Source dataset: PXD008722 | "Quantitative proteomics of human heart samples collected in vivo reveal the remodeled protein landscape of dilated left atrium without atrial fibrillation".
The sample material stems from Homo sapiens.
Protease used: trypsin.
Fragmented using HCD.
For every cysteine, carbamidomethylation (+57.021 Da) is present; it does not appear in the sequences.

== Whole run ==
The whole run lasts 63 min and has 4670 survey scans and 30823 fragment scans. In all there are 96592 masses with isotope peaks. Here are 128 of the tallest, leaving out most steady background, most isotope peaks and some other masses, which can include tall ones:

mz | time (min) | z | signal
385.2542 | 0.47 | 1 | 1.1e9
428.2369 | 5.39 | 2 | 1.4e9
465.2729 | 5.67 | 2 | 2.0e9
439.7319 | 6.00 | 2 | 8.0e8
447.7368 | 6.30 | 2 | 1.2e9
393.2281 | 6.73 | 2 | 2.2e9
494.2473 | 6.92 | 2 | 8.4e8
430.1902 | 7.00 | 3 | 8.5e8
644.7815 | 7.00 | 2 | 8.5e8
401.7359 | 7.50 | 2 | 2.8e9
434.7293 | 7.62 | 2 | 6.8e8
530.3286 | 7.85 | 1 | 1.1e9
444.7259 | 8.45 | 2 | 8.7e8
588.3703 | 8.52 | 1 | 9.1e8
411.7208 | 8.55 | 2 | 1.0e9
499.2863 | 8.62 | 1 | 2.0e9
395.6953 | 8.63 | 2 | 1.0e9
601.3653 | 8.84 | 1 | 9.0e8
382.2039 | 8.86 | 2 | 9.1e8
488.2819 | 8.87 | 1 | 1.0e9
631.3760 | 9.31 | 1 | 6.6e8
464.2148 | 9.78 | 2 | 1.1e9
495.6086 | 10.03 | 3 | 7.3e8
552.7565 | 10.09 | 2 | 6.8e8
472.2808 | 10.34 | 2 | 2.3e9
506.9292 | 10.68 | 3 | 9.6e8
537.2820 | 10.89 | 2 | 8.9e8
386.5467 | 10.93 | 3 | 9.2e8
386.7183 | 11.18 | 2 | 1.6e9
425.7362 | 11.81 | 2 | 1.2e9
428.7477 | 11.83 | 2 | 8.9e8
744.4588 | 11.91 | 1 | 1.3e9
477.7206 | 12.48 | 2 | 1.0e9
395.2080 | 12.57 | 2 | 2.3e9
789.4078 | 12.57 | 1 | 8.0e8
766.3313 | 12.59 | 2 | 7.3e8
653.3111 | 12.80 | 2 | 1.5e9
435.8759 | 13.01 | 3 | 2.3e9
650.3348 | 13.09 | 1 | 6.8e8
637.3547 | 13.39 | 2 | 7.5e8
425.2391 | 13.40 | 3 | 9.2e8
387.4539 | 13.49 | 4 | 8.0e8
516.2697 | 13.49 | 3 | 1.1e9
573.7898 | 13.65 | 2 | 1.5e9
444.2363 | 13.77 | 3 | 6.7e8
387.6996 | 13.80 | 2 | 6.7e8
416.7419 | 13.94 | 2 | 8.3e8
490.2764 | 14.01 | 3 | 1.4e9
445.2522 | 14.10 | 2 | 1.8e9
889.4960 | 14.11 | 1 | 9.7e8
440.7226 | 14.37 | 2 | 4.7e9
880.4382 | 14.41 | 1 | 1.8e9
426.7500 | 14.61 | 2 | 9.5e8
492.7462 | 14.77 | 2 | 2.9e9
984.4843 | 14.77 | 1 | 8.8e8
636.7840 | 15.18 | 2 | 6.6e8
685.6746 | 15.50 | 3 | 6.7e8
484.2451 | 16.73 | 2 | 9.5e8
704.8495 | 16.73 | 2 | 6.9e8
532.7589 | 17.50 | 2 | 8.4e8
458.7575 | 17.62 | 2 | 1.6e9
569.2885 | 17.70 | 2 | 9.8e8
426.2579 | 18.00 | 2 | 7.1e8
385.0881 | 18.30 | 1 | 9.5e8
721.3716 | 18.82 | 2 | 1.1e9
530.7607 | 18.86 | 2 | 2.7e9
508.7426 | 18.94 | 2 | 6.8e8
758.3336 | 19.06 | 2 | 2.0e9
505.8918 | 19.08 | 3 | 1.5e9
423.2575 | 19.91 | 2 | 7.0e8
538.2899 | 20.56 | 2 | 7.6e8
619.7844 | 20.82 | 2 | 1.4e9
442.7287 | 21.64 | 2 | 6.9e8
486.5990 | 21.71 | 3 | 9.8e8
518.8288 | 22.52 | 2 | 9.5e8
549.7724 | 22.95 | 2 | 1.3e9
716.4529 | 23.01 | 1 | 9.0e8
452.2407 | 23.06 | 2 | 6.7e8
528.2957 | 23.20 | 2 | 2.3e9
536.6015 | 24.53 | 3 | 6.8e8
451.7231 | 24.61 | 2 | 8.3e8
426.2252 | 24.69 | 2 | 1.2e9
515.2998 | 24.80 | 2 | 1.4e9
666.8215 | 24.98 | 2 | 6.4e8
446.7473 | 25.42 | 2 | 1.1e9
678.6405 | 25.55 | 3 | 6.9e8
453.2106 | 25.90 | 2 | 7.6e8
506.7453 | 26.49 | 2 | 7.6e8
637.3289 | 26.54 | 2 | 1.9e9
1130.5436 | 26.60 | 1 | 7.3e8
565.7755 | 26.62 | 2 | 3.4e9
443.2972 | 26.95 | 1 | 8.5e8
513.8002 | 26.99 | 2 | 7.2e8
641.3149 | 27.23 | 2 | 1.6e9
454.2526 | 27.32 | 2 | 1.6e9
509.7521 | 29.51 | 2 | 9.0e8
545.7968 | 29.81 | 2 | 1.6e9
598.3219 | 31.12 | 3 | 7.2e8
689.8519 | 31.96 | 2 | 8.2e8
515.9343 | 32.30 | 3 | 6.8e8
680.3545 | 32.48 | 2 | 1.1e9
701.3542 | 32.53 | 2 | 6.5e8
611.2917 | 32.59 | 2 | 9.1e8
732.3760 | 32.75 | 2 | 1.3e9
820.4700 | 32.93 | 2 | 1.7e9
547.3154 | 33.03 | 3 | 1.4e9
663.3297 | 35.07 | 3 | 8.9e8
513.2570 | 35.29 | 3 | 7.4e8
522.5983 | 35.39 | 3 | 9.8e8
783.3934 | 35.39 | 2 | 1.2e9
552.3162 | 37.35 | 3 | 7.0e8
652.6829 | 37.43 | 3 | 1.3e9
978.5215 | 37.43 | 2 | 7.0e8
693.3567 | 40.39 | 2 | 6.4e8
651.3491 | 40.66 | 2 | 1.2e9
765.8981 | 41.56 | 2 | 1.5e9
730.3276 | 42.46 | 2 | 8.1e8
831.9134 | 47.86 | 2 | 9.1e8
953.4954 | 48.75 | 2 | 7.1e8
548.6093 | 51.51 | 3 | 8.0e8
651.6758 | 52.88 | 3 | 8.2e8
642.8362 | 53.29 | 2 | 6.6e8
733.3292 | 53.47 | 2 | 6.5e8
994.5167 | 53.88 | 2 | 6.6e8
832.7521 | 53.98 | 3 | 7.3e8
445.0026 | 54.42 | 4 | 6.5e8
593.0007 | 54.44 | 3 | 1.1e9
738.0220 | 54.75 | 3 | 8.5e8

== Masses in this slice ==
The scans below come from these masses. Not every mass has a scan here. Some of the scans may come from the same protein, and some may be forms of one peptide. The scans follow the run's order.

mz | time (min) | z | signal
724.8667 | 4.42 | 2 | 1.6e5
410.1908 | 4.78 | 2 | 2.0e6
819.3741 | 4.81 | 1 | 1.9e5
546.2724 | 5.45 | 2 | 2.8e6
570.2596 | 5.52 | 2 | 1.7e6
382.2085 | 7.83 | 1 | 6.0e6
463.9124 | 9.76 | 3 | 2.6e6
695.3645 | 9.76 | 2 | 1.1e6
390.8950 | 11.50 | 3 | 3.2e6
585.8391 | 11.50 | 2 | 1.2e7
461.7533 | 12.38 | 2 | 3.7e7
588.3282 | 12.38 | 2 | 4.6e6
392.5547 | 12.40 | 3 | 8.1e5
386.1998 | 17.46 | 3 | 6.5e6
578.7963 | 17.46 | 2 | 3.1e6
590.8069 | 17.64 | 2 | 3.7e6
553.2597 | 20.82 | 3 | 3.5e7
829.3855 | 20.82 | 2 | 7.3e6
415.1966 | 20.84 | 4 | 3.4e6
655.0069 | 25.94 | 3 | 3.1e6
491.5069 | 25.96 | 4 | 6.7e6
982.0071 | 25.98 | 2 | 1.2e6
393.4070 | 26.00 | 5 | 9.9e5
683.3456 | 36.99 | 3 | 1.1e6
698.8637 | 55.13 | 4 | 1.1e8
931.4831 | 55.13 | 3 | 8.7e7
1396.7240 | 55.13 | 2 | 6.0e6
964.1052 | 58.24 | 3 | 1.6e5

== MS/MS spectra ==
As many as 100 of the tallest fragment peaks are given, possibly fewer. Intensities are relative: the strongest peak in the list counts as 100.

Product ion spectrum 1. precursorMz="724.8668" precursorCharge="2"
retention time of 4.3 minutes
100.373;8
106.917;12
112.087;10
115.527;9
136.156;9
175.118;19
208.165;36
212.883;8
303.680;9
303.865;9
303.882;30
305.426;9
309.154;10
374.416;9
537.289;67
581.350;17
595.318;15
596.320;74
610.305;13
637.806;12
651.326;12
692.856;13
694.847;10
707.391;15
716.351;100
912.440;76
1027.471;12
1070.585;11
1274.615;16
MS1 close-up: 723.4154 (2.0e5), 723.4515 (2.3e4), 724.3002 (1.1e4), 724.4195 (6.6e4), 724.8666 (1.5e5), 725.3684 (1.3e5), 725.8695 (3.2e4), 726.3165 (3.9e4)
Ions assigned: 175.118 -> y1+ +R, 912.440 -> y7+, 1027.471 -> y8+ +D, 537.289 -> b4+, 651.326 -> b5+ +N, 1274.615 -> b10+, 637.806 -> b10++, 716.351 -> parent-NH3++, 112.087 -> imm. R-NH3
Rank 1: RKHDNFPHNQR, probability 0.90
From: Translin-associated protein X (TSNAX, Q99598)

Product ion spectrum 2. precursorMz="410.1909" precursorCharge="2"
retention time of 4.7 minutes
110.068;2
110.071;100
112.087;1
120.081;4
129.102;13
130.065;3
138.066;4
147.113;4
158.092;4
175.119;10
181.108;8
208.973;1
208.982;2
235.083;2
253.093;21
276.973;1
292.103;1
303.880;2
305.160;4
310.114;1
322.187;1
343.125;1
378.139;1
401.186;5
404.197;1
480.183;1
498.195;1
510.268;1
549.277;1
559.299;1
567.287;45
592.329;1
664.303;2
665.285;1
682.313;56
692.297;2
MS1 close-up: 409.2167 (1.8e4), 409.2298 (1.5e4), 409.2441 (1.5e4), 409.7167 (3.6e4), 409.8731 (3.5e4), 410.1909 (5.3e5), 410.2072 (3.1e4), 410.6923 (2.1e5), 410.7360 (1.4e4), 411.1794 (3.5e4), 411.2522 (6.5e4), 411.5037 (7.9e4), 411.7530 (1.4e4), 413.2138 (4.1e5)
Ions assigned: 175.119 -> y1+ +R, 322.187 -> y2+ +F, 510.268 -> y4+ +ST, 567.287 -> y5+ +G, 682.313 -> y6+ +D, 253.093 -> b2+ +HD, 310.114 -> b3+ +G, 498.195 -> b5+ +ST, 158.092 -> y1-NH3+, 305.160 -> y2-NH3+, 549.277 -> y5-H2O+, 664.303 -> y6-H2O+, 665.285 -> y6-NH3+, 235.083 -> b2-H2O+, 292.103 -> b3-H2O+, 480.183 -> b5-H2O+, 401.186 -> parent-H2O++, 110.071 -> imm. H, 112.087 -> imm. R-NH3, 120.081 -> imm. F
Rank 1: HDGSTFR, probability 0.99
From: Superkiller complex protein 2 (SKIC2, Q15477)

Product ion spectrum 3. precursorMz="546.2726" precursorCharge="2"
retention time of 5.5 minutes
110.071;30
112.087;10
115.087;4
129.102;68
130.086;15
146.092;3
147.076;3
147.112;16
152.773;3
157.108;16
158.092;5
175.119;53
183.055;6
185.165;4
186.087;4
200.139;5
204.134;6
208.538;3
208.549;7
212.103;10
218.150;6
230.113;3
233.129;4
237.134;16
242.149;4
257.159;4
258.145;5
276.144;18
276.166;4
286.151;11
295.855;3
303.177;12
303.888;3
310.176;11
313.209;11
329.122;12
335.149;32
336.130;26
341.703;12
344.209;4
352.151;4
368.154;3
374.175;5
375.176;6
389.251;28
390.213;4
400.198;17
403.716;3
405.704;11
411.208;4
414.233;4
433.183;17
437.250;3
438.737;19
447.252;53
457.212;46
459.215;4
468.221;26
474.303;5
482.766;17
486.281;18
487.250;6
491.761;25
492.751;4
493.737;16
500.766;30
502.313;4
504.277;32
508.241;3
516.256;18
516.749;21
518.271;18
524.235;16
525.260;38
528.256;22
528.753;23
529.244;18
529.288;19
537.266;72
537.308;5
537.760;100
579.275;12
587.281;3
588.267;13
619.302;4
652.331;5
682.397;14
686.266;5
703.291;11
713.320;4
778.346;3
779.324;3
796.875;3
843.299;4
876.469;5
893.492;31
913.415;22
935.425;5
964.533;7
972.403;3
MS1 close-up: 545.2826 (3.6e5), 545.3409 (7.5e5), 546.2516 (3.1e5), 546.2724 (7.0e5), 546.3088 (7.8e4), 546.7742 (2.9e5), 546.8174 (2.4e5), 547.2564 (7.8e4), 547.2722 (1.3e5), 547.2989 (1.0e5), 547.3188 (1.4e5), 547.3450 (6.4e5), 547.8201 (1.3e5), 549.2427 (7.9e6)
Ions assigned: 175.119 -> y1+ +R, 276.166 -> y2+ +T, 389.251 -> y3+ +L, 504.277 -> y4+ +D, 619.302 -> y5+ +D, 779.324 -> y6+ +C, 935.425 -> y7+ +R, 468.221 -> y7++, 313.209 -> b2+ +RR, 588.267 -> b4+ +CD, 703.291 -> b5+ +D, 352.151 -> b5++, 459.215 -> b7++ +LT, 157.108 -> y1-H2O+, 158.092 -> y1-NH3+, 487.250 -> y4-NH3+, 686.266 -> b5-NH3+, 537.266 -> parent-H2O++, 537.760 -> parent-NH3++, 112.087 -> imm. R-NH3
Rank 1: RRCDDLTR, probability 0.99
From: Probable ATP-dependent RNA helicase DDX17 (DDX17, Q92841)

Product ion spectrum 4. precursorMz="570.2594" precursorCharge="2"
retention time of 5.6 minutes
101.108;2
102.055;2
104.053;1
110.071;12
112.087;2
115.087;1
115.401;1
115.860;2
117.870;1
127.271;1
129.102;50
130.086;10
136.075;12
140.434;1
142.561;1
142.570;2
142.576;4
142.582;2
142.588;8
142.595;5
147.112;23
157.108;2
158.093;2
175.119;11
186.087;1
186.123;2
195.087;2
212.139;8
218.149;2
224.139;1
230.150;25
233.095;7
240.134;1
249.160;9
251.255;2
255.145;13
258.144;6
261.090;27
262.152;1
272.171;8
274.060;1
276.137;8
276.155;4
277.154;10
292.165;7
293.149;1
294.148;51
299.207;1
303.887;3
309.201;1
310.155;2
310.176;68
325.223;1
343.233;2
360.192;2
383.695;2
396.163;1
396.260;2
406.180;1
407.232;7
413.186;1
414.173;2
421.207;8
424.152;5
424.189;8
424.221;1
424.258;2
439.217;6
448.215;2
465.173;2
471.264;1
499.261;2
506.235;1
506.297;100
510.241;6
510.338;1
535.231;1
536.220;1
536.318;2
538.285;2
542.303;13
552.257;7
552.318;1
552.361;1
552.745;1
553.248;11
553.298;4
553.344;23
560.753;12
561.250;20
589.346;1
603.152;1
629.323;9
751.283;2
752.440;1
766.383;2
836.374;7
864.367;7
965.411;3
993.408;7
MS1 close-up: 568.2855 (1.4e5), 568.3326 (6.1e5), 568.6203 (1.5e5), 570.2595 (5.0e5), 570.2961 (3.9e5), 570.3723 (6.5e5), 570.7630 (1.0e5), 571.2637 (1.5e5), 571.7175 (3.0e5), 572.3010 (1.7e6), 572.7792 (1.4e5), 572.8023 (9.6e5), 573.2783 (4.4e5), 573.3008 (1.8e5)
Ions assigned: none
Rank 1: no reliable match

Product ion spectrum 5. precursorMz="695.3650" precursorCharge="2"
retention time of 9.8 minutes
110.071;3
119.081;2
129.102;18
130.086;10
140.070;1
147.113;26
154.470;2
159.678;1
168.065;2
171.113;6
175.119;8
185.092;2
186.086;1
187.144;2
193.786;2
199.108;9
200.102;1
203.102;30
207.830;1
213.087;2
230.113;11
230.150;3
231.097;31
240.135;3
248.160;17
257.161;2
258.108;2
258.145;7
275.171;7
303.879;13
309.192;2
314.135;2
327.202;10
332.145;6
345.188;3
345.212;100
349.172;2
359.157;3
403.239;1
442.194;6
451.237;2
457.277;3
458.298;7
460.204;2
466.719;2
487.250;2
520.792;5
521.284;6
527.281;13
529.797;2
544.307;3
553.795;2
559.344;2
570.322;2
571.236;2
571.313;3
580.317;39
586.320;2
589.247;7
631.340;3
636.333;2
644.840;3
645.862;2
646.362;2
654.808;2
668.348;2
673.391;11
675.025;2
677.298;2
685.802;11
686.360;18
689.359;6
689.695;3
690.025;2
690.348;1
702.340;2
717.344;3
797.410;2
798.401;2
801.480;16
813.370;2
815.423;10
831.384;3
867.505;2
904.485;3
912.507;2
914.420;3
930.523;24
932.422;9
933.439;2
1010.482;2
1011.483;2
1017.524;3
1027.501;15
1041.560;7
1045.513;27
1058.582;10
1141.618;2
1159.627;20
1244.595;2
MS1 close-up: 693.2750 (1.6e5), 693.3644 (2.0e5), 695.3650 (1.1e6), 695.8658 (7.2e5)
Ions assigned: 147.113 -> y1+ +K, 248.160 -> y2+ +T, 345.212 -> y3+ +P, 458.298 -> y4+ +L, 559.344 -> y5+ +T, 673.391 -> y6+ +N, 801.480 -> y7+ +K, 930.523 -> y8+ +E, 1058.582 -> y9+ +Q, 529.797 -> y9++, 1159.627 -> y10+ +T, 580.317 -> y10++, 644.840 -> y11++ +E, 231.097 -> b2+ +TE, 332.145 -> b3+ +T, 460.204 -> b4+ +Q, 589.247 -> b5+ +E, 717.344 -> b6+ +K, 831.384 -> b7+ +N, 932.422 -> b8+ +T, 466.719 -> b8++, 1045.513 -> b9+ +L, 129.102 -> y1-H2O+, 130.086 -> y1-NH3+, 230.150 -> y2-H2O+, 327.202 -> y3-H2O+, 912.507 -> y8-H2O+, 1041.560 -> y9-NH3+, 520.792 -> y9-H2O++, 521.284 -> y9-NH3++, 1141.618 -> y10-H2O+, 571.313 -> y10-H2O++, 213.087 -> b2-H2O+, 314.135 -> b3-H2O+, 442.194 -> b4-H2O+, 571.236 -> b5-H2O+, 813.370 -> b7-H2O+, 914.420 -> b8-H2O+, 1027.501 -> b9-H2O+, 203.102 -> a2+, 1017.524 -> a9+, 686.360 -> parent-H2O++, 171.113 -> internal PT-CO, 199.108 -> internal PT, 230.113 -> internal TQ, 240.135 -> internal EK-H2O, 258.108 -> internal QE, 258.145 -> internal EK, 359.157 -> internal ETQ, 457.277 -> internal KNTL, 487.250 -> internal TQEK
Rank 1: TETQEKNTLPTK, probability 0.99
From: Thymosin beta-10 (TMSB10, P63313)

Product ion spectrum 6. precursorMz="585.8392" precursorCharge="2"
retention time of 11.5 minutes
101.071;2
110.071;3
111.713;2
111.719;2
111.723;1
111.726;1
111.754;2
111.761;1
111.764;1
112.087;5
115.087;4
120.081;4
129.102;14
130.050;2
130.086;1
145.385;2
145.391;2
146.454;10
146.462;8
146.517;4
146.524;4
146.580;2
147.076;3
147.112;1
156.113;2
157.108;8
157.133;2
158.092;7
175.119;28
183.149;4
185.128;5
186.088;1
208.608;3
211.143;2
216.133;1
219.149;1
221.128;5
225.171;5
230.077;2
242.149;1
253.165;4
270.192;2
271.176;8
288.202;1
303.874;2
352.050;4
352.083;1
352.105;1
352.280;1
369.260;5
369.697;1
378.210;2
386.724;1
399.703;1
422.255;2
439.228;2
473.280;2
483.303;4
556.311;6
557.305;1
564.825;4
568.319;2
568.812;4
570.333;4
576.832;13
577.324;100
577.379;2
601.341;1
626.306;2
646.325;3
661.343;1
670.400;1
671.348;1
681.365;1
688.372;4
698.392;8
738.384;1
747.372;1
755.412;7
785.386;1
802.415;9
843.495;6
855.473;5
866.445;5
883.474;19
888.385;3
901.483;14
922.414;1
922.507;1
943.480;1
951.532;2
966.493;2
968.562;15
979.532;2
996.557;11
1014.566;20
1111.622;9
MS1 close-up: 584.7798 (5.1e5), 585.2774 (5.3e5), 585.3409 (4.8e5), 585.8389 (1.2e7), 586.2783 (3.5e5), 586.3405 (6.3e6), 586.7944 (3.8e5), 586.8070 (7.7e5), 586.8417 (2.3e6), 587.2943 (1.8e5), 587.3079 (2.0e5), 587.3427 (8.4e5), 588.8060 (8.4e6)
Ions assigned: 175.119 -> y1+ +R, 288.202 -> y2+ +L, 473.280 -> y4+ +GQ, 601.341 -> y5+ +Q, 688.372 -> y6+ +S, 802.415 -> y7+ +N, 901.483 -> y8+ +V, 1014.566 -> y9+ +L, 270.192 -> b2+ +RL, 369.260 -> b3+ +V, 483.303 -> b4+ +N, 570.333 -> b5+ +S, 698.392 -> b6+ +Q, 755.412 -> b7+ +G, 378.210 -> b7++, 883.474 -> b8+ +Q, 996.557 -> b9+ +L, 157.108 -> y1-H2O+, 158.092 -> y1-NH3+, 271.176 -> y2-NH3+, 671.348 -> y6-NH3+, 785.386 -> y7-NH3+, 253.165 -> b2-NH3+, 681.365 -> b6-NH3+, 738.384 -> b7-NH3+, 369.697 -> b7-NH3++, 866.445 -> b8-NH3+, 979.532 -> b9-NH3+, 670.400 -> a6+, 855.473 -> a8+, 968.562 -> a9+, 576.832 -> parent-H2O++, 577.324 -> parent-NH3++, 186.088 -> internal QG, 242.149 -> internal QL, 101.071 -> imm. Q, 112.087 -> imm. R-NH3
Rank 1: RLVNSQGQLR, probability 0.99
From: Haloacid dehalogenase-like hydrolase domain-containing 5 (HDHD5, Q9BXW7)

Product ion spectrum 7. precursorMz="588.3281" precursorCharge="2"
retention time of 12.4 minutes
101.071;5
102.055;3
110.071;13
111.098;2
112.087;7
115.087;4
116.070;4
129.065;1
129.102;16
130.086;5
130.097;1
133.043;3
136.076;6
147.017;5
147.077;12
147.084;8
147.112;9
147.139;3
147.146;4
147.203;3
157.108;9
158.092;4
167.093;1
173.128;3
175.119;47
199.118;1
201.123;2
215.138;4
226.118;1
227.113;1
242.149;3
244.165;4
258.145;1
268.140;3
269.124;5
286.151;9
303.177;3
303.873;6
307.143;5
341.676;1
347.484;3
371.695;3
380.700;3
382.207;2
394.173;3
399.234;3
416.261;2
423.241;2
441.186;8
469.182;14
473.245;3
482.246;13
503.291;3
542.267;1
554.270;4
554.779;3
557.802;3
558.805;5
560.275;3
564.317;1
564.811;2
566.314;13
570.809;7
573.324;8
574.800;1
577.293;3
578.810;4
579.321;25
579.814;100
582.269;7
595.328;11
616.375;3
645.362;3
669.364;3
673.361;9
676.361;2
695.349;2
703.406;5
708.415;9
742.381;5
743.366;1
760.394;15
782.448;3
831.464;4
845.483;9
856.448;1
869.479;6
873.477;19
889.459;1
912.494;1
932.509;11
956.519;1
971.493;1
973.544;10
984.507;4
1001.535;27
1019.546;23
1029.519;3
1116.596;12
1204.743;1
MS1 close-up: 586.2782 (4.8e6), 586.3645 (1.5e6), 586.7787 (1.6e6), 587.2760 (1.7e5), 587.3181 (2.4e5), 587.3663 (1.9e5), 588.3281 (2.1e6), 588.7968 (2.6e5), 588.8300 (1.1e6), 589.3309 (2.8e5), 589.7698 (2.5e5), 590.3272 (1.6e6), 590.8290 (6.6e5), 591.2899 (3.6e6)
Ions assigned: 175.119 -> y1+ +R, 303.177 -> y2+ +Q, 416.261 -> y3+ +L, 503.291 -> y4+ +S, 616.375 -> y5+ +L, 703.406 -> y6+ +S, 831.464 -> y7+ +Q, 932.509 -> y8+ +T, 1019.546 -> y9+ +S, 473.245 -> b4+, 560.275 -> b5+ +S, 673.361 -> b6+ +L, 760.394 -> b7+ +S, 380.700 -> b7++, 873.477 -> b8+ +L, 1001.535 -> b9+ +Q, 157.108 -> y1-H2O+, 158.092 -> y1-NH3+, 286.151 -> y2-NH3+, 399.234 -> y3-NH3+, 227.113 -> b2-NH3+, 542.267 -> b5-H2O+, 742.381 -> b7-H2O+, 743.366 -> b7-NH3+, 371.695 -> b7-H2O++, 856.448 -> b8-NH3+, 984.507 -> b9-NH3+, 645.362 -> a6+, 845.483 -> a8+, 973.544 -> a9+, 579.321 -> parent-H2O++, 579.814 -> parent-NH3++, 173.128 -> internal SL-CO, 201.123 -> internal SL, 242.149 -> internal LQ, 101.071 -> imm. Q, 112.087 -> imm. R-NH3
Rank 1: RSTQSLSLQR, probability 0.99
From: Uncharacterized protein C11orf96 (C11orf96, Q7Z7L8)

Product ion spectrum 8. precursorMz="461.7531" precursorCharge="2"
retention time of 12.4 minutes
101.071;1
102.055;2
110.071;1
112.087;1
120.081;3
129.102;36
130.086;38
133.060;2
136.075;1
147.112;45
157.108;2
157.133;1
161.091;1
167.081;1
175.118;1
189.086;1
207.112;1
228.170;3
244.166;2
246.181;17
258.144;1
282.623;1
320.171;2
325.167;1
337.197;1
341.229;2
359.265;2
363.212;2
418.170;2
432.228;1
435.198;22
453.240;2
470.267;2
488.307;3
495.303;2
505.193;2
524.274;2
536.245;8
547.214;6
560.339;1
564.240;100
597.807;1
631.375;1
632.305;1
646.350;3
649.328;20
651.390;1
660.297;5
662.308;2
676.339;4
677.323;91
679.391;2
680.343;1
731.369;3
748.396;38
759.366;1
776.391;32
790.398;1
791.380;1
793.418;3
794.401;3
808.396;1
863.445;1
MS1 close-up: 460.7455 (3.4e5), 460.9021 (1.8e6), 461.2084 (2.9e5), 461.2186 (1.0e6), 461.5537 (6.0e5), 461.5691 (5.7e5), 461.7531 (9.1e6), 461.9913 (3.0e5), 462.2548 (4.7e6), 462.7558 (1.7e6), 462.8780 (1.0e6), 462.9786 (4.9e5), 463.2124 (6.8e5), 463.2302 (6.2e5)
Ions assigned: 147.112 -> y1+ +K, 246.181 -> y2+ +V, 359.265 -> y3+ +I, 488.307 -> y4+ +E, 320.171 -> b2+ +RY, 435.198 -> b3+ +D, 564.240 -> b4+ +E, 282.623 -> b4++, 677.323 -> b5+ +I, 776.391 -> b6+ +V, 129.102 -> y1-H2O+, 130.086 -> y1-NH3+, 228.170 -> y2-H2O+, 418.170 -> b3-NH3+, 547.214 -> b4-NH3+, 660.297 -> b5-NH3+, 759.366 -> b6-NH3+, 536.245 -> a4+, 649.328 -> a5+, 748.396 -> a6+, 453.240 -> parent-NH3++, 102.055 -> imm. E, 112.087 -> imm. R-NH3, 136.075 -> imm. Y
Rank 1: RYDEIVK, probability 0.99
From: Elongation factor 1-alpha 2 (EEF1A2, Q05639)

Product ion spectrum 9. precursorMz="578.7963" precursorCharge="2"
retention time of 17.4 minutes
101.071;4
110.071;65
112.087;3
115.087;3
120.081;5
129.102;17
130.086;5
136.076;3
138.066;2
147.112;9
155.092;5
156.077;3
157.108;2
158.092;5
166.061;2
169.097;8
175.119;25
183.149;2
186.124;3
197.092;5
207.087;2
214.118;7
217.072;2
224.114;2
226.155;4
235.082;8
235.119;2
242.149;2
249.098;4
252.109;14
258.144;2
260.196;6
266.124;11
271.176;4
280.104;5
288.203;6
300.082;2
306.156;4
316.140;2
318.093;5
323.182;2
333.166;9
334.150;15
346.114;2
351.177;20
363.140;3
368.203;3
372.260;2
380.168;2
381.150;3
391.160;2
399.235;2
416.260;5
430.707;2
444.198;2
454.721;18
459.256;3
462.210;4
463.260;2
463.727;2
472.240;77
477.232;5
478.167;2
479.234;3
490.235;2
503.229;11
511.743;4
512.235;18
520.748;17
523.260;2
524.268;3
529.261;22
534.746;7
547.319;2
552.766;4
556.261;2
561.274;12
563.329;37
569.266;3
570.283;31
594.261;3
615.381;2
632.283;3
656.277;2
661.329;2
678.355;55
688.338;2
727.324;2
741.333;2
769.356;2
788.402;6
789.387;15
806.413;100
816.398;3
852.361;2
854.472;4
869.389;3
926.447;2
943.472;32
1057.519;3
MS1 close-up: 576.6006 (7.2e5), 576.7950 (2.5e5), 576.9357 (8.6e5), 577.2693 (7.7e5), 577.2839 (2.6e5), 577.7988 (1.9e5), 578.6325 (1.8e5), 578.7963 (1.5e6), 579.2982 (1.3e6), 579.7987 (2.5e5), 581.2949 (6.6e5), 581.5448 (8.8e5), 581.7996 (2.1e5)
Ions assigned: 175.119 -> y1+ +R, 288.203 -> y2+ +L, 416.260 -> y3+ +Q, 563.329 -> y4+ +F, 678.355 -> y5+ +D, 806.413 -> y6+ +Q, 943.472 -> y7+ +H, 472.240 -> y7++, 1057.519 -> y8+ +N, 529.261 -> y8++, 214.118 -> b2+ +VN, 351.177 -> b3+ +H, 479.234 -> b4+ +Q, 594.261 -> b5+ +D, 741.333 -> b6+ +F, 869.389 -> b7+ +Q, 157.108 -> y1-H2O+, 158.092 -> y1-NH3+, 271.176 -> y2-NH3+, 399.235 -> y3-NH3+, 661.329 -> y5-NH3+, 788.402 -> y6-H2O+, 789.387 -> y6-NH3+, 926.447 -> y7-NH3+, 463.727 -> y7-NH3++, 520.748 -> y8-NH3++, 197.092 -> b2-NH3+, 333.166 -> b3-H2O+, 334.150 -> b3-NH3+, 462.210 -> b4-NH3+, 852.361 -> b7-NH3+, 186.124 -> a2+, 323.182 -> a3+, 570.283 -> parent-NH3++, 224.114 -> internal NH-CO, 242.149 -> internal QL, 252.109 -> internal NH, 266.124 -> internal HQ, 380.168 -> internal NHQ, 381.150 -> internal HQD, 391.160 -> internal QDF, 101.071 -> imm. Q, 110.071 -> imm. H, 112.087 -> imm. R-NH3, 120.081 -> imm. F
Rank 1: VNHQDFQLR, probability 0.99
From: Isoform 3 of Xaa-Pro aminopeptidase 1 (XPNPEP1, Q9NQW7-3)

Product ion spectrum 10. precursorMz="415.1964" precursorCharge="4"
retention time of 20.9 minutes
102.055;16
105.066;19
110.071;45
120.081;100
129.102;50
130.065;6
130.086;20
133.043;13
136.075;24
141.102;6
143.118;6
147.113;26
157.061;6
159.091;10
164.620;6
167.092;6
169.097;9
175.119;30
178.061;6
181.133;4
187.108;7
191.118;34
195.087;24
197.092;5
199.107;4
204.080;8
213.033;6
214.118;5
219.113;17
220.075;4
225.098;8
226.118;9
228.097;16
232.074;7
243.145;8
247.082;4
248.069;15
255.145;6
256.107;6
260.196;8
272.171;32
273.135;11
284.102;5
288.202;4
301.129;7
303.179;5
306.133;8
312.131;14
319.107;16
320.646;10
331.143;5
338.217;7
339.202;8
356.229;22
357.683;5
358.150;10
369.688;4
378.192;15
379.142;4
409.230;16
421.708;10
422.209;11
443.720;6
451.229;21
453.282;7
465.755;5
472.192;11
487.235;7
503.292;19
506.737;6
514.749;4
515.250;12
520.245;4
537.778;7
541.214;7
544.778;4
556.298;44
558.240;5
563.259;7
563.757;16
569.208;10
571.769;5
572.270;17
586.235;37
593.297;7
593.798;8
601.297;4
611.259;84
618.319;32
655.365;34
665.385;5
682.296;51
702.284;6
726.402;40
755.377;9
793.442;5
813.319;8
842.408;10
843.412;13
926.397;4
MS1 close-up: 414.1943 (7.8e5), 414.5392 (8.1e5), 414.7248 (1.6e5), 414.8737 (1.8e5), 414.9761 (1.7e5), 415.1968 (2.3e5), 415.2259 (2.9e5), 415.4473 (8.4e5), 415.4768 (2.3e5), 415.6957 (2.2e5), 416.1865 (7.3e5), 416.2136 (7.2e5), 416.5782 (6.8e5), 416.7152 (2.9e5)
Ions assigned: 175.119 -> y1+ +R, 272.171 -> y2+ +P, 409.230 -> y3+ +H, 556.298 -> y4+ +F, 655.365 -> y5+ +V, 726.402 -> y6+ +A, 443.720 -> y7++ +C, 487.235 -> y8++ +S, 593.798 -> y10++ +NV, 195.087 -> b2+ +GH, 358.150 -> b3+ +Y, 472.192 -> b4+ +N, 586.235 -> b5+ +N, 255.145 -> y2-NH3+, 569.208 -> b5-NH3+, 167.092 -> a2+, 558.240 -> a5+, 319.107 -> internal SCA, 331.143 -> internal CAV, 110.071 -> imm. H, 120.081 -> imm. F, 133.043 -> imm. C(cam), 136.075 -> imm. Y
Rank 1: GHYNNVSCAVFHPR, probability 0.99
From: Coatomer subunit alpha (COPA, P53621)

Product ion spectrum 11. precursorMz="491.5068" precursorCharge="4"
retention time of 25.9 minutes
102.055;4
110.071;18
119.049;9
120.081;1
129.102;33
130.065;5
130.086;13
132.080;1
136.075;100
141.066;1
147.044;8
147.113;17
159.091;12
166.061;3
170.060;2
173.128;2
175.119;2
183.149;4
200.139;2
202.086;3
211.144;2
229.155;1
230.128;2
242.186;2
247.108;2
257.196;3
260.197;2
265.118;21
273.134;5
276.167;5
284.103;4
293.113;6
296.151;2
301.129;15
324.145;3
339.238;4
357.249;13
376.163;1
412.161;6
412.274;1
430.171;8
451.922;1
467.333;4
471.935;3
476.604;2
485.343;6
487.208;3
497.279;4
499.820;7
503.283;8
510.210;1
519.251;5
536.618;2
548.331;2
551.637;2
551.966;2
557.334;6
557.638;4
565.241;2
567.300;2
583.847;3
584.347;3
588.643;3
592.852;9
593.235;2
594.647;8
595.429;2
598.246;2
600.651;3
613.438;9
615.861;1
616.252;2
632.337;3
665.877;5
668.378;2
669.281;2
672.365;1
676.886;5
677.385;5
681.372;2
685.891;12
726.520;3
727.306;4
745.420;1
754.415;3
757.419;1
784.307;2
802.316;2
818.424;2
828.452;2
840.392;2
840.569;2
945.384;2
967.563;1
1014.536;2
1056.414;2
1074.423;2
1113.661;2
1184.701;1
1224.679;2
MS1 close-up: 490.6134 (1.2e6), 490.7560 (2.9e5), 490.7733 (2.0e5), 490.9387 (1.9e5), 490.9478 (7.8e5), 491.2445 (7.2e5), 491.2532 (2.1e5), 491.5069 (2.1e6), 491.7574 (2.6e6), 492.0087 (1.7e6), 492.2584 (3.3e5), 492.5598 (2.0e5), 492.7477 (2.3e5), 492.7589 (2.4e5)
Ions assigned: 147.113 -> y1+ +K, 260.197 -> y2+ +I, 357.249 -> y3+ +P, 485.343 -> y4+ +K, 613.438 -> y5+ +K, 726.520 -> y6+ +I, 840.569 -> y7+ +N, 499.820 -> y9++ +GT, 1113.661 -> y10+ +D, 557.334 -> y10++, 1184.701 -> y11+ +A, 592.852 -> y11++, 685.891 -> y12++ +W, 754.415 -> y13++ +H, 503.283 -> y13+++, 557.638 -> y14+++ +Y, 600.651 -> y15+++ +E, 293.113 -> b2+ +YE, 593.235 -> b4+ +YH, 129.102 -> y1-H2O+, 130.086 -> y1-NH3+, 242.186 -> y2-H2O+, 339.238 -> y3-H2O+, 467.333 -> y4-H2O+, 412.274 -> y7-NH3++, 548.331 -> y10-H2O++, 583.847 -> y11-H2O++, 676.886 -> y12-H2O++, 677.385 -> y12-NH3++, 745.420 -> y13-H2O++, 265.118 -> a2+, 565.241 -> a4+, 183.149 -> internal PI-CO, 211.144 -> internal PI, 257.196 -> internal KK, 273.134 -> internal YH-CO, 296.151 -> internal HW-CO, 301.129 -> internal YH, 324.145 -> internal HW, 412.161 -> internal EYH-H2O, 430.171 -> internal EYH, 487.208 -> internal YHW, 510.210 -> internal HWAD, 616.252 -> internal EYHW, 102.055 -> imm. E, 110.071 -> imm. H, 136.075 -> imm. Y, 159.091 -> imm. W, 584.347 -> y11-H2O++ isotope
Rank 1: YEYHWADGTNIKKPIK, probability 0.99
From: MOB kinase activator 1A (MOB1A, Q9H8S9) (or a close relative)

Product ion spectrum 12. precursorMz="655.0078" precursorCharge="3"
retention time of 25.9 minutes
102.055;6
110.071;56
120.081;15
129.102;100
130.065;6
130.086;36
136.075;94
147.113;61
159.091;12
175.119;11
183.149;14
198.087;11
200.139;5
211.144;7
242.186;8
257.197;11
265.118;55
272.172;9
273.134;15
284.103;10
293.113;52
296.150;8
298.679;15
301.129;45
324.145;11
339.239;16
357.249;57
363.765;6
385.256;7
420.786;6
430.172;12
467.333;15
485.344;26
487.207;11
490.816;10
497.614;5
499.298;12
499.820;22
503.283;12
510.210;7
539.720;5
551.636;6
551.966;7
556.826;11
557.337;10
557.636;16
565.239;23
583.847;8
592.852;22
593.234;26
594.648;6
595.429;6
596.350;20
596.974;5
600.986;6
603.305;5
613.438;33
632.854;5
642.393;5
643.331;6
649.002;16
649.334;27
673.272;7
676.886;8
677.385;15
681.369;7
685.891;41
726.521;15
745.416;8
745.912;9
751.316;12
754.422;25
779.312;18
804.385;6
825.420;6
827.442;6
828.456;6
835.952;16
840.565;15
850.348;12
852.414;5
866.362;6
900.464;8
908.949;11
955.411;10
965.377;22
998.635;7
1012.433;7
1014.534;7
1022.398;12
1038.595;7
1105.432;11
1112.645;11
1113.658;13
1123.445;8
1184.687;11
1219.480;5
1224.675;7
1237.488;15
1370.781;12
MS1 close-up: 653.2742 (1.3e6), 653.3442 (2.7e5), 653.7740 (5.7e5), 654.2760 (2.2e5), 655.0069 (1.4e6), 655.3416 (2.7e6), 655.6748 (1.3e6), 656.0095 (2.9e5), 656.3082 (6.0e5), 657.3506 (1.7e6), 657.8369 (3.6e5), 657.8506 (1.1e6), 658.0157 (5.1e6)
Same neutral mass as scan 11, at another charge and at about the same time. The peaks in common include scan 11's y10+, y10++, y11+, y11++, y12++, y13++, y13+++ and y14+++.
Ions assigned: 147.113 -> y1+ +K, 357.249 -> y3+ +PI, 485.344 -> y4+ +K, 613.438 -> y5+ +K, 726.521 -> y6+ +I, 363.765 -> y6++, 840.565 -> y7+ +N, 420.786 -> y7++, 998.635 -> y9+ +GT, 499.820 -> y9++, 1113.658 -> y10+ +D, 557.337 -> y10++, 1184.687 -> y11+ +A, 592.852 -> y11++, 1370.781 -> y12+ +W, 685.891 -> y12++, 754.422 -> y13++ +H, 503.283 -> y13+++, 835.952 -> y14++ +Y, 557.636 -> y14+++, 293.113 -> b2+ +YE, 593.234 -> b4+ +YH, 779.312 -> b5+ +W, 850.348 -> b6+ +A, 965.377 -> b7+ +D, 1022.398 -> b8+ +G, 1123.445 -> b9+ +T, 1237.488 -> b10+ +N, 852.414 -> b14++, 908.949 -> b15++ +I, 129.102 -> y1-H2O+, 130.086 -> y1-NH3+, 242.186 -> y2-H2O+, 339.239 -> y3-H2O+, 467.333 -> y4-H2O+, 490.816 -> y9-H2O++, 583.847 -> y11-H2O++, 676.886 -> y12-H2O++, 677.385 -> y12-NH3++, 745.416 -> y13-H2O++, 745.912 -> y13-NH3++, 827.442 -> y14-NH3++, 1105.432 -> b9-H2O+, 1219.480 -> b10-H2O+, 265.118 -> a2+, 565.239 -> a4+, 751.316 -> a5+, 649.002 -> parent-H2O+++, 649.334 -> parent-NH3+++, 183.149 -> internal PI-CO, 211.144 -> internal PI, 257.197 -> internal KK, 273.134 -> internal YH-CO, 296.150 -> internal HW-CO, 301.129 -> internal YH, 324.145 -> internal HW, 430.172 -> internal EYH, 487.207 -> internal YHW, 510.210 -> internal HWAD, 102.055 -> imm. E, 110.071 -> imm. H, 136.075 -> imm. Y, 159.091 -> imm. W
Rank 1: YEYHWADGTNIKKPIK, probability 0.99
From: MOB kinase activator 1A (MOB1A, Q9H8S9) (or a close relative)

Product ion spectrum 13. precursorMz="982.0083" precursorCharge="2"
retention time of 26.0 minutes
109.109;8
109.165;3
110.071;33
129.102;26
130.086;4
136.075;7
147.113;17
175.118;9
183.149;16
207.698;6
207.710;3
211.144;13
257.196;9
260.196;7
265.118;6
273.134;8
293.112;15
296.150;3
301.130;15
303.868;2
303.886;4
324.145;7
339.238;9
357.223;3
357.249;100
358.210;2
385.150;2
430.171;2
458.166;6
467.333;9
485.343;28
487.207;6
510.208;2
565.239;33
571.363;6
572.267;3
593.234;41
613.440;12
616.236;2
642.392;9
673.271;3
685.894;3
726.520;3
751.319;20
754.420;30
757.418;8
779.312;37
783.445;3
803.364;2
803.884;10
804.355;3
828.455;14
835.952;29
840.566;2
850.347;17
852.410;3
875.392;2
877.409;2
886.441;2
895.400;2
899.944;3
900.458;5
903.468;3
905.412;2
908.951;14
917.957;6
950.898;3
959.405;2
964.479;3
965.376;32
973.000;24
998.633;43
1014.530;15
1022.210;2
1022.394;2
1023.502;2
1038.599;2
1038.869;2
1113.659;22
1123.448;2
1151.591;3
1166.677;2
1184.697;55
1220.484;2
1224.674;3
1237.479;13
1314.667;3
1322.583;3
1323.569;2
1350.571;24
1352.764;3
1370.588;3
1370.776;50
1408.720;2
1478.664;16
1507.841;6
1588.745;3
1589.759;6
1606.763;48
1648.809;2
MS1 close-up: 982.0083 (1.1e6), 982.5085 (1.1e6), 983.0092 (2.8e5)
The same neutral mass as scan 12, in a different charge state and at about the same time. The peaks in common include scan 12's y7+, y9+, y10+, y11+, y12+, y12++, y13++ and y14++.
Ions assigned: 147.113 -> y1+ +K, 260.196 -> y2+ +I, 357.249 -> y3+ +P, 485.343 -> y4+ +K, 613.440 -> y5+ +K, 726.520 -> y6+ +I, 840.566 -> y7+ +N, 998.633 -> y9+ +GT, 1113.659 -> y10+ +D, 1184.697 -> y11+ +A, 1370.776 -> y12+ +W, 685.894 -> y12++, 1507.841 -> y13+ +H, 754.420 -> y13++, 835.952 -> y14++ +Y, 293.112 -> b2+ +YE, 593.234 -> b4+ +YH, 779.312 -> b5+ +W, 850.347 -> b6+ +A, 965.376 -> b7+ +D, 1022.394 -> b8+ +G, 1123.448 -> b9+ +T, 1237.479 -> b10+ +N, 1350.571 -> b11+ +I, 1478.664 -> b12+ +K, 1606.763 -> b13+ +K, 803.884 -> b13++, 852.410 -> b14++ +P, 908.951 -> b15++ +I, 129.102 -> y1-H2O+, 130.086 -> y1-NH3+, 339.238 -> y3-H2O+, 467.333 -> y4-H2O+, 1166.677 -> y11-H2O+, 1352.764 -> y12-H2O+, 1588.745 -> b13-H2O+, 899.944 -> b15-H2O++, 265.118 -> a2+, 565.239 -> a4+, 751.319 -> a5+, 1322.583 -> a11+, 973.000 -> parent-H2O++, 183.149 -> internal PI-CO, 211.144 -> internal PI, 257.196 -> internal KK, 273.134 -> internal YH-CO, 296.150 -> internal HW-CO, 301.130 -> internal YH, 324.145 -> internal HW, 430.171 -> internal EYH, 487.207 -> internal YHW, 510.208 -> internal HWAD, 110.071 -> imm. H, 136.075 -> imm. Y
Rank 1: YEYHWADGTNIKKPIK, probability 0.99
From: MOB kinase activator 1A (MOB1A, Q9H8S9) (or a close relative)

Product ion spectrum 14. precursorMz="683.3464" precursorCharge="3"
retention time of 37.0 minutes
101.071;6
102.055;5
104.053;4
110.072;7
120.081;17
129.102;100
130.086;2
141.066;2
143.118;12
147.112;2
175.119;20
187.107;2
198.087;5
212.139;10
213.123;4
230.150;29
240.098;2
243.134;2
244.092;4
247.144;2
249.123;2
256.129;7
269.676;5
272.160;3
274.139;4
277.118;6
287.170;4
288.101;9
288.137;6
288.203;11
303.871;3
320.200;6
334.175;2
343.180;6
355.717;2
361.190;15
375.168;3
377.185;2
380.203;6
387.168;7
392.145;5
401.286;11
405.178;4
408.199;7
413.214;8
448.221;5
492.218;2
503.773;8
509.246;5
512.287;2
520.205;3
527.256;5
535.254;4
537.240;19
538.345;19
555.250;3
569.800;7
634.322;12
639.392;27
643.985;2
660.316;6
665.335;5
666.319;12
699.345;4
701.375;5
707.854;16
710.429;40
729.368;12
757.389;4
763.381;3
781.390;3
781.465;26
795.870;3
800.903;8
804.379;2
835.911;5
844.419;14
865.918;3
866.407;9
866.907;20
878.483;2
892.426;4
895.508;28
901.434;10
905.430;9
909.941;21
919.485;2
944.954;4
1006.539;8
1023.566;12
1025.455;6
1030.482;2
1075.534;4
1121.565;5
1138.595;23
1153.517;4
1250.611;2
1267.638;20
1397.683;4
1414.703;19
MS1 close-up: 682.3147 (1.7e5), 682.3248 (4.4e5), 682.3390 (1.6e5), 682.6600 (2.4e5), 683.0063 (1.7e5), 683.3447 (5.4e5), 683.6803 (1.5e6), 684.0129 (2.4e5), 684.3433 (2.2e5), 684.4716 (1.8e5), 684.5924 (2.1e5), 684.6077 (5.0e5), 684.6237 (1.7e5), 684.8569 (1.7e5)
Ions assigned: 175.119 -> y1+ +R, 288.203 -> y2+ +I, 401.286 -> y3+ +L, 538.345 -> y4+ +H, 269.676 -> y4++, 639.392 -> y5+ +T, 320.200 -> y5++, 710.429 -> y6+ +A, 355.717 -> y6++, 781.465 -> y7+ +A, 895.508 -> y8+ +N, 1023.566 -> y9+ +Q, 512.287 -> y9++, 1138.595 -> y10+ +D, 569.800 -> y10++, 1267.638 -> y11+ +E, 1414.703 -> y12+ +F, 707.854 -> y12++, 757.389 -> y13++ +V, 800.903 -> y14++ +S, 844.419 -> y15++ +S, 909.941 -> y16++ +M, 230.150 -> b2+ +TK, 361.190 -> b3+ +M, 448.221 -> b4+ +S, 535.254 -> b5+ +S, 634.322 -> b6+ +V, 781.390 -> b7+ +F, 1025.455 -> b9+ +ED, 1153.517 -> b10+ +Q, 878.483 -> y8-NH3+, 1006.539 -> y9-NH3+, 503.773 -> y9-NH3++, 1121.565 -> y10-NH3+, 1250.611 -> y11-NH3+, 1397.683 -> y12-NH3+, 699.345 -> y12-NH3++, 835.911 -> y15-NH3++, 901.434 -> y16-NH3++, 212.139 -> b2-H2O+, 213.123 -> b2-NH3+, 343.180 -> b3-H2O+, 763.381 -> b7-H2O+, 892.426 -> b8-H2O+, 187.107 -> internal SV, 244.092 -> internal DQ, 247.144 -> internal VF, 249.123 -> internal FE-CO, 256.129 -> internal SSV-H2O, 274.139 -> internal SSV, 277.118 -> internal FE, 334.175 -> internal SVF, 392.145 -> internal FED, 405.178 -> internal MSSV, 520.205 -> internal FEDQ, 101.071 -> imm. Q, 102.055 -> imm. E, 104.053 -> imm. M, 110.072 -> imm. H, 120.081 -> imm. F
Rank 1: TKMSSVFEDQNAATHLIR, probability 0.99
From: [Pyruvate dehydrogenase [acetyl-transferring]]-phosphatase 1, mitochondrial (PDP1, Q9P0J1)

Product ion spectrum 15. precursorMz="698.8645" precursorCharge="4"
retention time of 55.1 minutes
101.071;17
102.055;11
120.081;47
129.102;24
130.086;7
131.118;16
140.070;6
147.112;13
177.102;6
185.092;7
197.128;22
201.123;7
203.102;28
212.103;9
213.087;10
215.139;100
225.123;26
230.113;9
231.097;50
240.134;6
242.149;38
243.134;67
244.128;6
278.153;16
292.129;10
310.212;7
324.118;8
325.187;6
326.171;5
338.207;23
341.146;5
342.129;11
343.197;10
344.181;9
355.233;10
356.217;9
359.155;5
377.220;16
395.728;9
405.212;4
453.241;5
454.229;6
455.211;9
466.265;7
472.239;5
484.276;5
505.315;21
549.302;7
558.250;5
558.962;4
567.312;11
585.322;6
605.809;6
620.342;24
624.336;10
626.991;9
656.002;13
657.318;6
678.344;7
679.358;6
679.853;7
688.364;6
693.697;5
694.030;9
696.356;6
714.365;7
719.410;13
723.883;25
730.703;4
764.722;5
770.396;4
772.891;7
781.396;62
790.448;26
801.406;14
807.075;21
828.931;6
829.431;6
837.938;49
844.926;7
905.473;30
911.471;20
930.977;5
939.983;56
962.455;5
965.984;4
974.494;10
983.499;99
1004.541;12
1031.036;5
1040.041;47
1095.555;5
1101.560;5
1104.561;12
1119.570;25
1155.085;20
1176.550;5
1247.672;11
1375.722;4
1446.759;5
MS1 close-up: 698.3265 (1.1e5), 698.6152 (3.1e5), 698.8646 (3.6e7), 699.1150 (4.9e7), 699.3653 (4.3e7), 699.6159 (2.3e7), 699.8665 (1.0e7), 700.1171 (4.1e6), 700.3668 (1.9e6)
Ions assigned: 147.112 -> y1+ +K, 278.153 -> y2+ +M, 377.220 -> y3+ +V, 505.315 -> y4+ +K, 620.342 -> y5+ +D, 719.410 -> y6+ +V, 790.448 -> y7+ +A, 395.728 -> y7++, 905.473 -> y8+ +D, 453.241 -> y8++, 1004.541 -> y9+ +V, 1119.570 -> y10+ +D, 1247.672 -> y11+ +K, 624.336 -> y11++, 1375.722 -> y12+ +Q, 688.364 -> y12++, 1446.759 -> y13+ +A, 723.883 -> y13++, 781.396 -> y14++ +D, 837.938 -> y15++ +L, 558.962 -> y15+++, 911.471 -> y16++ +F, 939.983 -> y17++ +G, 626.991 -> y17+++, 983.499 -> y18++ +S, 656.002 -> y18+++, 1040.041 -> y19++ +L, 693.697 -> y19+++, 1104.561 -> y20++ +E, 1155.085 -> y21++ +T, 770.396 -> y21+++, 243.134 -> b2+ +EL, 356.217 -> b3+ +L, 484.276 -> b4+ +Q, 585.322 -> b5+ +T, 714.365 -> b6+ +E, 129.102 -> y1-H2O+, 130.086 -> y1-NH3+, 679.358 -> y12-H2O++, 679.853 -> y12-NH3++, 829.431 -> y15-NH3++, 930.977 -> y17-H2O++, 974.494 -> y18-H2O++, 1031.036 -> y19-H2O++, 1095.555 -> y20-H2O++, 225.123 -> b2-H2O+, 338.207 -> b3-H2O+, 466.265 -> b4-H2O+, 567.312 -> b5-H2O+, 696.356 -> b6-H2O+, 828.931 -> b15-NH3++, 102.055 -> a1+, 215.139 -> a2+, 201.123 -> internal LS, 203.102 -> internal TE-CO, 212.103 -> internal QT-H2O, 213.087 -> internal TE-H2O, 230.113 -> internal QT, 231.097 -> internal TE, 242.149 -> internal LQ, 244.128 -> internal KD, 292.129 -> internal SGF, 325.187 -> internal LQT-H2O, 326.171 -> internal TEL-H2O, 341.146 -> internal QTE-H2O, 343.197 -> internal LQT, 344.181 -> internal TEL, 355.233 -> internal LLQ, 359.155 -> internal QTE, 405.212 -> internal LSGF, 472.239 -> internal LQTE, 101.071 -> imm. Q, 120.081 -> imm. F, 694.030 -> y19+++ isotope
Rank 1: ELLQTELSGFLDAQKDVDAVDKVMK, probability 0.99
From: Protein S100-A1 (S100A1, P23297)

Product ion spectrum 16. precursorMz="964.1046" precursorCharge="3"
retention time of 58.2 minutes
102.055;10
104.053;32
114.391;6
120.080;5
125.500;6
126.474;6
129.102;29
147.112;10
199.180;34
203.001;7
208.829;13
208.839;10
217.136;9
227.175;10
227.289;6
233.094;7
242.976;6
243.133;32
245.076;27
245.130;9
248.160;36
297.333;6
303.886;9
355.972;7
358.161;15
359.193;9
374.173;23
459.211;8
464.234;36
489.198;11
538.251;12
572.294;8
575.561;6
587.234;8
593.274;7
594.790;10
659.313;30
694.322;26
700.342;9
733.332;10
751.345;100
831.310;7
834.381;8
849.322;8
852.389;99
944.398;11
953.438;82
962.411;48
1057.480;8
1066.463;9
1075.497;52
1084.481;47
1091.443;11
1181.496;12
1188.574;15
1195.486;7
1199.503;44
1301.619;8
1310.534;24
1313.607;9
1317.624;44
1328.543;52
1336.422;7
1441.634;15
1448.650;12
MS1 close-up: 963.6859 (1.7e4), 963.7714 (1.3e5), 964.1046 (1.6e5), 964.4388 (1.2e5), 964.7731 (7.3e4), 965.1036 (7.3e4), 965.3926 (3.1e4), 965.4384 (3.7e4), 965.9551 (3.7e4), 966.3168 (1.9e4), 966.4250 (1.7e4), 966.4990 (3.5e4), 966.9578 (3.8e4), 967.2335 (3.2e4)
Ions assigned: 147.112 -> y1+ +K, 248.160 -> y2+ +T, 464.234 -> y4+ +SE, 593.274 -> y5+ +E, 694.322 -> y6+ +T, 751.345 -> y7+ +G, 852.389 -> y8+ +T, 953.438 -> y9+ +T, 1084.481 -> y10+ +M, 1199.503 -> y11+ +D, 1328.543 -> y12+ +E, 1441.634 -> y13+ +L, 227.175 -> b2+ +LI, 572.294 -> b5+ +DET, 700.342 -> b6+ +Q, 962.411 -> b8+ +DM[+15.9949], 1075.497 -> b9+ +L, 1188.574 -> b10+ +L, 1317.624 -> b11+ +E, 1448.650 -> b12+ +M, 129.102 -> y1-H2O+, 359.193 -> y3-H2O+, 733.332 -> y7-H2O+, 834.381 -> y8-H2O+, 1066.463 -> y10-H2O+, 1181.496 -> y11-H2O+, 1310.534 -> y12-H2O+, 944.398 -> b8-H2O+, 1057.480 -> b9-H2O+, 199.180 -> a2+, 217.136 -> internal ML-CO, 233.094 -> internal MT, 243.133 -> internal LE, 245.076 -> internal DE, 245.130 -> internal ML, 358.161 -> internal IDE, 374.173 -> internal LEM, 489.198 -> internal MLED, 102.055 -> imm. E, 104.053 -> imm. M
Rank 1: LIDETQDM[+15.9949]LLEMLEDMTTGTESETK selected as M+1, probability 0.99
From: E3 ubiquitin-protein ligase UBR4 (UBR4, Q5T4S7)

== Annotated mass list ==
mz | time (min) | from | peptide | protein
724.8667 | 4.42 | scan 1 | RKHDNFPHNQR | TSNAX
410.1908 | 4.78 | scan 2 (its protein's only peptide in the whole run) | HDGSTFR | SKIC2 (rests on one peptide)
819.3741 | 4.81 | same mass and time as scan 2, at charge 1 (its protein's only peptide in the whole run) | HDGSTFR | SKIC2 (rests on one peptide)
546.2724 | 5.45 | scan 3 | RRCDDLTR | DDX17
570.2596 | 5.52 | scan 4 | unassigned | -
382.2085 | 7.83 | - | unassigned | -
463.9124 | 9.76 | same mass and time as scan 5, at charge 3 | TETQEKNTLPTK | TMSB10
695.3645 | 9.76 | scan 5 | TETQEKNTLPTK | TMSB10
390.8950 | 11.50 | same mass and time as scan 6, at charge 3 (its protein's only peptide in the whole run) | RLVNSQGQLR | HDHD5 (rests on one peptide)
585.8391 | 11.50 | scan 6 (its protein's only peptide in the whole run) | RLVNSQGQLR | HDHD5 (rests on one peptide)
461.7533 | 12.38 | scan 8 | RYDEIVK | EEF1A2
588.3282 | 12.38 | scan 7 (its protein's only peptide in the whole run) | RSTQSLSLQR | C11orf96 (rests on one peptide)
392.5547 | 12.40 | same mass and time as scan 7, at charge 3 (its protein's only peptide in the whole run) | RSTQSLSLQR | C11orf96 (rests on one peptide)
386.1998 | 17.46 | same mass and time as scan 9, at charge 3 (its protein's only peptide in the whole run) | VNHQDFQLR | XPNPEP1 (rests on one peptide)
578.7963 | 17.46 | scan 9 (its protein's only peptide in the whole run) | VNHQDFQLR | XPNPEP1 (rests on one peptide)
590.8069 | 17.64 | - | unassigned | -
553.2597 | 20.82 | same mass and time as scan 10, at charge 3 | GHYNNVSCAVFHPR | COPA
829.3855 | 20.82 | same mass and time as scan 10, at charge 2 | GHYNNVSCAVFHPR | COPA
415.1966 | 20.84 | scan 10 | GHYNNVSCAVFHPR | COPA
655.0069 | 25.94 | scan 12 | YEYHWADGTNIKKPIK | MOB1A (or a close relative)
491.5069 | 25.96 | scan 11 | YEYHWADGTNIKKPIK | MOB1A (or a close relative)
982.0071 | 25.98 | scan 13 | YEYHWADGTNIKKPIK | MOB1A (or a close relative)
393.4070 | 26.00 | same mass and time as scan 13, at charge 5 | YEYHWADGTNIKKPIK | MOB1A (or a close relative)
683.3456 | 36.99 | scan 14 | TKMSSVFEDQNAATHLIR | PDP1
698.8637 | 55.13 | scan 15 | ELLQTELSGFLDAQKDVDAVDKVMK | S100A1
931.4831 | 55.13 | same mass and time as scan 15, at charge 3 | ELLQTELSGFLDAQKDVDAVDKVMK | S100A1
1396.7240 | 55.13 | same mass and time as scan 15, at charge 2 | ELLQTELSGFLDAQKDVDAVDKVMK | S100A1
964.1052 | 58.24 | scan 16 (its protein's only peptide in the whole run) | LIDETQDM[+15.9949]LLEMLEDMTTGTESETK selected as M+1 | UBR4 (rests on one peptide)